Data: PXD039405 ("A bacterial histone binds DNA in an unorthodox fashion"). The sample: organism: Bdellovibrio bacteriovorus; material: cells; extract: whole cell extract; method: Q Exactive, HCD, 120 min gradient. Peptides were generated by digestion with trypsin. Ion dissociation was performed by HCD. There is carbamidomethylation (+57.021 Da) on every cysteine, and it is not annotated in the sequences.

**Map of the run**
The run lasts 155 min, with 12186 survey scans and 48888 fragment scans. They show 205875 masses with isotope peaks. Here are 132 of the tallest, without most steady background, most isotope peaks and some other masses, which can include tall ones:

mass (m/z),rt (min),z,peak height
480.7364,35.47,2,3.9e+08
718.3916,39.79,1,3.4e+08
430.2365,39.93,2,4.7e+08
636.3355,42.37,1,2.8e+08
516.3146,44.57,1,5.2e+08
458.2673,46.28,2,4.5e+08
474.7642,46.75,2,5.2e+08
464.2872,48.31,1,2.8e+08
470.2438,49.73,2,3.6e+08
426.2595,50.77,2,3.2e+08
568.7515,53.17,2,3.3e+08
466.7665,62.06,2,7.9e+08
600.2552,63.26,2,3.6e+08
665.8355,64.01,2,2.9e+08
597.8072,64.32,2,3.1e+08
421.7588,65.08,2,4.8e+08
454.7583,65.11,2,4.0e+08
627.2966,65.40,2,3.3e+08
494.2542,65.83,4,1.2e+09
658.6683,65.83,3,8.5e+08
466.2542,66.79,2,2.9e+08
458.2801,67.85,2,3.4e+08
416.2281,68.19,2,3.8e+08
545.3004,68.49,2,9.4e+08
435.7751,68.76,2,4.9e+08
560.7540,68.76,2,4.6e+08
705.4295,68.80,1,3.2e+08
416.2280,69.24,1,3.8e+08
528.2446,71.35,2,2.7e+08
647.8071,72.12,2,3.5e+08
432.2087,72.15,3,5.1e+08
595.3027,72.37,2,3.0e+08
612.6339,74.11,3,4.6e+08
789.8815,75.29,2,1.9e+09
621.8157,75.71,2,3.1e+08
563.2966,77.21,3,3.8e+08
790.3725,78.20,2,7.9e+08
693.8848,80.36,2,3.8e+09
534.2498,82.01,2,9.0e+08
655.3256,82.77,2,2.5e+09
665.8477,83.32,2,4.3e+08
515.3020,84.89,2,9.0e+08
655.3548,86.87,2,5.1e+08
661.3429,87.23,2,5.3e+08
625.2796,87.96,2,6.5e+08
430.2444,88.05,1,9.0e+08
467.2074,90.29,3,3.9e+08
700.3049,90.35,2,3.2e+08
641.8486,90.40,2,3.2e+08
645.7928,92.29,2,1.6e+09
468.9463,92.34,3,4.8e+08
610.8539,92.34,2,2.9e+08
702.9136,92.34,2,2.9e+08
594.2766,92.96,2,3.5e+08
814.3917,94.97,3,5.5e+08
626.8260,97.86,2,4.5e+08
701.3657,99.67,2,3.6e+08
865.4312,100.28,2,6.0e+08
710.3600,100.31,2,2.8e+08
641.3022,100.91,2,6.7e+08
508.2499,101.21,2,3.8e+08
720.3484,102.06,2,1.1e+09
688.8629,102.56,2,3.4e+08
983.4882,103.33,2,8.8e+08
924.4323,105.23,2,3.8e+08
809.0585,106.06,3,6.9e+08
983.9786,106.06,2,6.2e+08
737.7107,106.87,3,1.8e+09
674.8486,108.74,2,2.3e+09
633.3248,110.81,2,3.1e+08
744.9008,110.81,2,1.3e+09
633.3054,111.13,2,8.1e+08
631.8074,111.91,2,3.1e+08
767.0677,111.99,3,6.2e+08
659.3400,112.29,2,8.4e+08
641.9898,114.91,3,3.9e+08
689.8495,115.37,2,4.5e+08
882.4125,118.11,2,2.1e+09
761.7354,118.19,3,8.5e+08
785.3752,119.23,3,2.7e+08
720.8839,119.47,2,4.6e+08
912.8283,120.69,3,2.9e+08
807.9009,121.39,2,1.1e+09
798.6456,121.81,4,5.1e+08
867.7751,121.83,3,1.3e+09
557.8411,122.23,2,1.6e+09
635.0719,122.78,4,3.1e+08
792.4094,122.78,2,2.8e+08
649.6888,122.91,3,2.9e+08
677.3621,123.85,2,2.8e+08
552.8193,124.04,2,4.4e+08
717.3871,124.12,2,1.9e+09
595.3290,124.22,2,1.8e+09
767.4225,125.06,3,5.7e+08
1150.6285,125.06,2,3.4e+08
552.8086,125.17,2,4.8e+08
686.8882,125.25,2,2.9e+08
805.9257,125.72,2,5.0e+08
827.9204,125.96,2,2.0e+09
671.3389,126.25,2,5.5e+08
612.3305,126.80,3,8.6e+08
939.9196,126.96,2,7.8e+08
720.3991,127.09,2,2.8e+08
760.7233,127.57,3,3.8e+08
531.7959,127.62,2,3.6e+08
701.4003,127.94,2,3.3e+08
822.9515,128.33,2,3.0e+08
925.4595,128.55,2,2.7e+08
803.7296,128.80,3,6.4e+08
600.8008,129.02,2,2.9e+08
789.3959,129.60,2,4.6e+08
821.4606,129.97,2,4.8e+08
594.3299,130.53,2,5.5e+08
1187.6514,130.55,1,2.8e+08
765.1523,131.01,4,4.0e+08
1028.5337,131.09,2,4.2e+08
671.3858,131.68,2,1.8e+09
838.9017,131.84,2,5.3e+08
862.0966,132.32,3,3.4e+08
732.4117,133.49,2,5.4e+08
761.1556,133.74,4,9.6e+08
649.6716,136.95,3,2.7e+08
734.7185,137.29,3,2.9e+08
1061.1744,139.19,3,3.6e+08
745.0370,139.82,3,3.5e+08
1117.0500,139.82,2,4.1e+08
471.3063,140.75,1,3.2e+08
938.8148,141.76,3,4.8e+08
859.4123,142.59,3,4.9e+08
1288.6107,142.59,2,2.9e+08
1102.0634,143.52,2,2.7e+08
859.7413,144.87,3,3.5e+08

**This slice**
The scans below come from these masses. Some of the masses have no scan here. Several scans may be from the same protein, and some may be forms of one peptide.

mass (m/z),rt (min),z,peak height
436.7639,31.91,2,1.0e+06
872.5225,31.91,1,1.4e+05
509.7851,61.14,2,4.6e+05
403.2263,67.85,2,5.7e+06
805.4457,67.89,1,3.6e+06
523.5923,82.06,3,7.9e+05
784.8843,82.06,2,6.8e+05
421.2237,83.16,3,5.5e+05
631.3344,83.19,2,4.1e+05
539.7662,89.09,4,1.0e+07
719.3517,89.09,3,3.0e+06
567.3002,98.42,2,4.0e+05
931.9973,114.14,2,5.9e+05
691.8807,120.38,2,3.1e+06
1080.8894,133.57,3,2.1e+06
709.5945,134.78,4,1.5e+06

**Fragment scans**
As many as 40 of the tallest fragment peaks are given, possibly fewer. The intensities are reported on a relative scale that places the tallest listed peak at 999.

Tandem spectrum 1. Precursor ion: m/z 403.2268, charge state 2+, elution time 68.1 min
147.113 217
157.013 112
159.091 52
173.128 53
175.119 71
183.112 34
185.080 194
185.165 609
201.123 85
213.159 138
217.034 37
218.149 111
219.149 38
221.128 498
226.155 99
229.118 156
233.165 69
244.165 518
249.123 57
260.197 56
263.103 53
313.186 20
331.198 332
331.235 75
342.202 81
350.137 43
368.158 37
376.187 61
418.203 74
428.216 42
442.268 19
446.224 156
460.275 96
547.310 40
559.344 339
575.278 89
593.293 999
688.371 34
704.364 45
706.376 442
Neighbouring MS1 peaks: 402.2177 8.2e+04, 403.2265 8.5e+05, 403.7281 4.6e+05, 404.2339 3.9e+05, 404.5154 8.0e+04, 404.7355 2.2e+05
Annotated peaks:
ion	m/z
y1 +K	147.11
y2 +P	244.17
y3 +S	331.20
y4 +D	446.22
y5 +F	593.29
y6 +L	706.38
b2 +VL	213.16
y2-H2O	226.16
y3-H2O	313.19
y4-H2O	428.22
y5-H2O	575.28
y6-H2O	688.37
a2	185.17
int(FD)	263.10
int(FDS)	350.14
int(LFD)	376.19
ID: VLFDSPK 0.99
Source protein: Predicted hydrolase or acyltransferase (Bd3483, Q6MHQ7)

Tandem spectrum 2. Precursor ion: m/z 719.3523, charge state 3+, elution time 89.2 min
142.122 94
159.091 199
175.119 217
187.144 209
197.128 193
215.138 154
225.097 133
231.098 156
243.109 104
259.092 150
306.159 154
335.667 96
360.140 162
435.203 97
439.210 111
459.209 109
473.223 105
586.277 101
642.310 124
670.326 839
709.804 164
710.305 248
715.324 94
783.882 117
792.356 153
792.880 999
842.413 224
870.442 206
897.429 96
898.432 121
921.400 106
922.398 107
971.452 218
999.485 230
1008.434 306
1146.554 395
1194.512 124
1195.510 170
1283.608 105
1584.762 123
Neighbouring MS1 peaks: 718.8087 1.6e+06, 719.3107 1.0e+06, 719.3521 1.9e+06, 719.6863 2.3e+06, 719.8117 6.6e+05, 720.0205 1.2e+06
Annotated peaks:
ion	m/z
y1 +R	175.12
y6	670.33
y6 2+	335.67
y8 +TV	870.44
y9 +E	999.49
y10 +F	1146.55
y11 +H	1283.61
y11 2+	642.31
y14 +PGF	1584.76
y14 2+	792.88
y15 2+ +V	842.41
y17 2+ +EE	971.45
b2 +LT	215.14
b4 +EE	473.22
y14-H2O 2+	783.88
b2-H2O	197.13
a2	187.14
int(SH)	225.10
int(TE)	231.10
int(EE)	259.09
int(TEE)	360.14
int(PGFH)	439.21
int(TEEV)	459.21
int(PGFHF)	586.28
int(PGFHFE)	715.32
ID: LTEEVPGFHFETVPSSSHR 0.99
Source protein: Predicted hydrolase or acyltransferase (Bd3483, Q6MHQ7)
Looks chimeric with: QNWSEDEIEMR, 2+, precursor 718.81. Ions: b2 243.11, y2 306.16, y3 435.20, y6 792.36, y7 921.40, y8 1008.43, y9 1194.51

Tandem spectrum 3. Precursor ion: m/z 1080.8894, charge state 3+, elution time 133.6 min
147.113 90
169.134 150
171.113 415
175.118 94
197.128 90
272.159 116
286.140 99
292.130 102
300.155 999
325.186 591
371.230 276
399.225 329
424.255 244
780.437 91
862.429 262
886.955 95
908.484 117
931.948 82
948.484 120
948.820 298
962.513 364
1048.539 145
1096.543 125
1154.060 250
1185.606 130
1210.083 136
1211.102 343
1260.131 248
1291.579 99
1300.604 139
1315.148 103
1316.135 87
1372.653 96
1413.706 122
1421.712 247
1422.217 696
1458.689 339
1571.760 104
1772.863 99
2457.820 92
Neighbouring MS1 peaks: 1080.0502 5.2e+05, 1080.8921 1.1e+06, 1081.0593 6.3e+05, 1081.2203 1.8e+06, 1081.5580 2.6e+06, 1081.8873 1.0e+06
Annotated peaks:
ion	m/z
y1 +K	147.11
y7	862.43
y9 +SV	1048.54
y10 +H	1185.61
y11 +D	1300.60
y13 +SA	1458.69
y14 +L	1571.76
y21 2+	1210.08
y25 2+	1421.71
b2 +LG	171.11
b3 +E	300.16
b4 +V	399.23
y23-NH3 2+	1315.15
a3	272.16
a4	371.23
int(VP-CO)	169.13
int(VP)	197.13
int(GEV)	286.14
int(QY)	292.13
int(PVQ)	325.19
int(VPVQ)	424.26
y25 2+ 13C	1422.22
ID: LGEVPVQVLDQQYSLLSADHSVLENVMEK 0.90
Source protein: ABC-type transporter, ATPase component (Bd3569, Q6MHH5)

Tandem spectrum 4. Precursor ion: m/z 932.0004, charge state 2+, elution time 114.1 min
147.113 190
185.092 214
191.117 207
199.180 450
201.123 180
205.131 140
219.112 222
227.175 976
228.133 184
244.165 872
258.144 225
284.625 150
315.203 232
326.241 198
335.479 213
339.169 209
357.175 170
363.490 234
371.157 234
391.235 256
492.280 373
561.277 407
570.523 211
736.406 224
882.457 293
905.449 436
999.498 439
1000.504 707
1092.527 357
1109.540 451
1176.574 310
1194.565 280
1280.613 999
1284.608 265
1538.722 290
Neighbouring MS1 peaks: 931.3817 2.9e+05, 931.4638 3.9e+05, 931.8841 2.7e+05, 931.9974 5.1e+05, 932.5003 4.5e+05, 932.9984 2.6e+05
Annotated peaks:
ion	m/z
y1 +K	147.11
y2 +P	244.17
y3 +F	391.24
y4 +T	492.28
y10	1092.53
y12 +ST	1280.61
b2 +LL	227.18
b3 +V	326.24
a2	199.18
int(LS)	201.12
int(QV)	228.13
int(SGL)	258.14
ID: LLVSGLSTGNDSQVTFPK 0.90
Source protein: Flagellar hook-associated protein 2 (fliD, Q6MQ71)

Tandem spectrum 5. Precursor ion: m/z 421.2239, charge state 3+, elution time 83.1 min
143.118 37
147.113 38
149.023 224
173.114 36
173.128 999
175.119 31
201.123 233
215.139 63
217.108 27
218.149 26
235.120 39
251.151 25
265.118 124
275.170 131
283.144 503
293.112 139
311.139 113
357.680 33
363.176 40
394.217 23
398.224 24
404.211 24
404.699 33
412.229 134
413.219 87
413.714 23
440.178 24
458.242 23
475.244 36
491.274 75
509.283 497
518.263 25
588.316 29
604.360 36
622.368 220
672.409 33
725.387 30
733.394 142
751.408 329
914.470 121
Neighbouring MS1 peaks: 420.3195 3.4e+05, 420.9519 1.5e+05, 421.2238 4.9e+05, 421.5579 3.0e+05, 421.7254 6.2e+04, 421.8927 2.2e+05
Annotated peaks:
ion	m/z
y1 +K	147.11
y2 +A	218.15
y3 +G	275.17
y4 +H	412.23
y5 +P	509.28
y6 +L	622.37
y7 +E	751.41
y8 +Y	914.47
b2 +SL	201.12
y4-H2O	394.22
y7-H2O	733.39
a2	173.13
int(PH)	235.12
int(YE-CO)	265.12
int(FY-CO)	283.14
int(YE)	293.11
int(FY)	311.14
int(PHGA)	363.18
int(FYE)	440.18
ID: SLFYELPHGAK 0.99
Source protein: ABC-type transporter, ATPase component (Bd3569, Q6MHH5)

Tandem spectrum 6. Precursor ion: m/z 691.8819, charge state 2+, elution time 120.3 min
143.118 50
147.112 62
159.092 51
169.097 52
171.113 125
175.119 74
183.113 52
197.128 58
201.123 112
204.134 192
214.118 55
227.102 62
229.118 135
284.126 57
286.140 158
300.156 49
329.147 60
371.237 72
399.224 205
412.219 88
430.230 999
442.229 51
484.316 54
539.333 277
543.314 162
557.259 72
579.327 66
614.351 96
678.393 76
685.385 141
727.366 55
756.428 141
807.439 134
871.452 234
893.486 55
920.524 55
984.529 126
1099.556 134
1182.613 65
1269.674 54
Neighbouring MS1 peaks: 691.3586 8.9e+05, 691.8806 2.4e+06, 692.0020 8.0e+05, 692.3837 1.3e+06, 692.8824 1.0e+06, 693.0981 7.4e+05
Annotated peaks:
ion	m/z
y1 +K	147.11
y2 +G	204.13
y4 +PE	430.23
y5 +L	543.31
y6 +A	614.35
y7 +A	685.39
y8 +A	756.43
y9 +D	871.45
y10 +L	984.53
y11 +D	1099.56
y13 +GL	1269.67
b2 +LG	171.11
b4 +LD	399.22
y4-H2O	412.22
a2	143.12
int(LD-CO)	201.12
int(AAA)	214.12
int(PE)	227.10
int(LD)	229.12
int(PEG)	284.13
int(GLD)	286.14
int(LDA)	300.16
int(DAAA)	329.15
ID: LGLDLDAAALPEGK 0.99
Source protein: ABC-type transporter, ATPase component (Bd3569, Q6MHH5)

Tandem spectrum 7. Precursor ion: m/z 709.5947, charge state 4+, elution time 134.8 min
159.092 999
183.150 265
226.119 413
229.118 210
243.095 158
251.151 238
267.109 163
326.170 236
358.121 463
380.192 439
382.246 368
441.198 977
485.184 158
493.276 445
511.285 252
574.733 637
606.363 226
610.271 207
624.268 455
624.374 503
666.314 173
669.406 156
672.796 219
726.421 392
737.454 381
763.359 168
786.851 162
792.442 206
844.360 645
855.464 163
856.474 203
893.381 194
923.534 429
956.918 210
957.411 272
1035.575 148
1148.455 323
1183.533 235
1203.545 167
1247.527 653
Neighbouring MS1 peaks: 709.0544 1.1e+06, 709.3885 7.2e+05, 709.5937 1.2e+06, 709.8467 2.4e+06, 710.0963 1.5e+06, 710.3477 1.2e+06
Annotated peaks:
ion	m/z
y3 +HLL	382.25
y4 +E	511.29
y5 +L	624.37
y6 +L	737.45
y7 +W	923.53
b4	485.18
b4 2+	243.10
b10	1148.46
b10 2+	574.73
b11 +V	1247.53
b11 2+	624.27
b12 2+ +P	672.80
b14 2+ +ID	786.85
b15 2+ +D	844.36
b17 2+ +PQ	956.92
y4-H2O	493.28
y5-H2O	606.36
b11-CH4SO	1183.53
int(PQ)	226.12
int(ID)	229.12
int(HL)	251.15
int(EH)	267.11
int(PID)	326.17
int(LEH)	380.19
int(PIDD)	441.20
int(PIDDPQ)	666.31
imm W	159.09
ID: AEM[Oxidation]HPWAGHDVPIDDPQWLLEHLL 0.90
Source protein: Hydrolase, alpha/beta fold family (Bd2417, Q6MKH5)

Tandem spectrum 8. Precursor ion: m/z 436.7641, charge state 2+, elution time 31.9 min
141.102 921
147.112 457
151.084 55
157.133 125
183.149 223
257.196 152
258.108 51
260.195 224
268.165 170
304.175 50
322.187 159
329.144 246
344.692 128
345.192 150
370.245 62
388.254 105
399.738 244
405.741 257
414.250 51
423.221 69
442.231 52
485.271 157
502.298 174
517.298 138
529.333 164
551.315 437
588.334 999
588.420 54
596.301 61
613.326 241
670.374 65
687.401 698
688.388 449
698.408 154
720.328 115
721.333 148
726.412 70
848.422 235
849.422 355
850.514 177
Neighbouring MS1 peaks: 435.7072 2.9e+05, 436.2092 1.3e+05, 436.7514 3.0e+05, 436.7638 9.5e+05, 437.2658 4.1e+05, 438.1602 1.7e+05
Annotated peaks:
ion	m/z
y1 +K	147.11
y2 +L	260.20
y3 +Q	388.25
b3 +KQL	370.25
b4 +D	485.27
b5 +Q	613.33
b6 +L	726.41
b5-NH3	596.30
ID: KQLDQLK 0.90
Source protein: NAD kinase (nadK, A0A162GJM5)

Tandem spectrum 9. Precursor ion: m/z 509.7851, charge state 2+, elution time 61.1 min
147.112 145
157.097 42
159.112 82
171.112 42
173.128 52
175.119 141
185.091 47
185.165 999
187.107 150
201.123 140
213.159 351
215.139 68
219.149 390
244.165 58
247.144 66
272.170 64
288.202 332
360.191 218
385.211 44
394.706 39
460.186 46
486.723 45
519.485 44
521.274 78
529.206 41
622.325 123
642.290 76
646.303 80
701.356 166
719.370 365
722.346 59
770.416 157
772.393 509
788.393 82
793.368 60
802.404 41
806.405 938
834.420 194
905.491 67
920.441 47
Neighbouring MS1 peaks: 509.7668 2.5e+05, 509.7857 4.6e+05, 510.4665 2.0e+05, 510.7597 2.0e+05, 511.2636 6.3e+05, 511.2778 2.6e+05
Annotated peaks:
ion	m/z
y1 +K	147.11
y4 +CTL	521.27
y5 +T	622.33
y6 +P	719.37
y6 2+	360.19
y7 +S	806.41
b2 +LV	213.16
y6-H2O	701.36
y7-H2O	788.39
y7-H2O 2+	394.71
a2	185.17
int(SP-CO)	157.10
int(VS-CO)	159.11
int(SP)	185.09
int(VS)	187.11
int(TL)	215.14
int(PTCT)	460.19
ID: LVSPTCTLK 0.99
Source protein: Hydrolase, alpha/beta fold family (Bd2417, Q6MKH5)

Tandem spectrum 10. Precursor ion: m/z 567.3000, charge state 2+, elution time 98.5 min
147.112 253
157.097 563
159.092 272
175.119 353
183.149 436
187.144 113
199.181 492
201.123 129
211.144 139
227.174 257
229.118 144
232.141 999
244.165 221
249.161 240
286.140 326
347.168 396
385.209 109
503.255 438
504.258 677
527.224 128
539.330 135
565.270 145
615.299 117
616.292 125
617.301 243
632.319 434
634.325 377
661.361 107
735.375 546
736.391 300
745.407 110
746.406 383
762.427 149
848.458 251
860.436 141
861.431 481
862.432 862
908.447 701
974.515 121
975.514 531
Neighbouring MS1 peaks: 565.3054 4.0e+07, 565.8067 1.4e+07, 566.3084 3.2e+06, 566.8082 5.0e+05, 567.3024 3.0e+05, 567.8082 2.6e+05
Annotated peaks:
ion	m/z
y1 +R	175.12
y4 +EFN	565.27
y6 +GI	735.38
y7 +L	848.46
b2 +VG	157.10
b3 +E	286.14
ID: VGELGIEFNR 0.99
Source protein: Flagellar hook-associated protein 2 (fliD, Q6MQ71)

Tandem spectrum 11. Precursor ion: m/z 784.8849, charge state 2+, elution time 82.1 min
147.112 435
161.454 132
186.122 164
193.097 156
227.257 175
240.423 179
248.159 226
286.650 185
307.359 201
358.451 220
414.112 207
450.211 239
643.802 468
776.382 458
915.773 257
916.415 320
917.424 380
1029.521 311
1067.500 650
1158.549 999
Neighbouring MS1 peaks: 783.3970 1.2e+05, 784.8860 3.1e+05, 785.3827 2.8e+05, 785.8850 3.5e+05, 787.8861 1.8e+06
Annotated peaks:
ion	m/z
y1 +K	147.11
y2 +T	248.16
b8	916.42
b10 +IE	1158.55
ID: REEEIGAMIEYTK 0.90
Source protein: Hydrolase, alpha/beta fold family (Bd2417, Q6MKH5)

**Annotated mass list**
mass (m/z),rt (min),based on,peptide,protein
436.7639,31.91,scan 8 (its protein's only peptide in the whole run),KQLDQLK,nadK (rests on one peptide)
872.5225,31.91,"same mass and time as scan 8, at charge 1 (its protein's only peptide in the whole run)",KQLDQLK,nadK (rests on one peptide)
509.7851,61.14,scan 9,LVSPTCTLK,"Hydrolase, alpha/beta fold family (Q6MKH5)"
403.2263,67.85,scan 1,VLFDSPK,Predicted hydrolase or acyltransferase (Q6MHQ7)
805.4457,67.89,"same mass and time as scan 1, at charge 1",VLFDSPK,Predicted hydrolase or acyltransferase (Q6MHQ7)
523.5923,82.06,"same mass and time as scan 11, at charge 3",REEEIGAMIEYTK,"Hydrolase, alpha/beta fold family (Q6MKH5)"
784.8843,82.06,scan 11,REEEIGAMIEYTK,"Hydrolase, alpha/beta fold family (Q6MKH5)"
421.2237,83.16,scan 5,SLFYELPHGAK,"ABC-type transporter, ATPase component (Q6MHH5)"
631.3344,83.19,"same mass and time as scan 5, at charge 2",SLFYELPHGAK,"ABC-type transporter, ATPase component (Q6MHH5)"
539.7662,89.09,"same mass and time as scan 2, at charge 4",LTEEVPGFHFETVPSSSHR,Predicted hydrolase or acyltransferase (Q6MHQ7)
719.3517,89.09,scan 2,LTEEVPGFHFETVPSSSHR,Predicted hydrolase or acyltransferase (Q6MHQ7)
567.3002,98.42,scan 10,VGELGIEFNR,fliD
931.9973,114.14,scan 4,LLVSGLSTGNDSQVTFPK,fliD
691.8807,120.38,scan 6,LGLDLDAAALPEGK,"ABC-type transporter, ATPase component (Q6MHH5)"
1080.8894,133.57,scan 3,LGEVPVQVLDQQYSLLSADHSVLENVMEK,"ABC-type transporter, ATPase component (Q6MHH5)"
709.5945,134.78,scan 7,AEM[Oxidation]HPWAGHDVPIDDPQWLLEHLL,"Hydrolase, alpha/beta fold family (Q6MKH5)"

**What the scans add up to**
- Scans 1 and 2: 2 peptides of Predicted hydrolase or acyltransferase (Bd3483, Q6MHQ7). These scans cover residues 214-239 of its 253 residues.
- Scans 3, 5 and 6: 3 peptides of ABC-type transporter, ATPase component (Bd3569, Q6MHH5). These scans cover residues 18-28, 306-319 and 385-413 of its 515 residues.
- Scans 4 and 10: 2 peptides of Flagellar hook-associated protein 2 (fliD, Q6MQ71). These scans cover residues 178-195 and 331-340 of its 455 residues.
- Scans 7, 9 and 11: 3 peptides of Hydrolase, alpha/beta fold family (Bd2417, Q6MKH5). These scans cover residues 155-167, 206-214 and 223-246 of its 246 residues.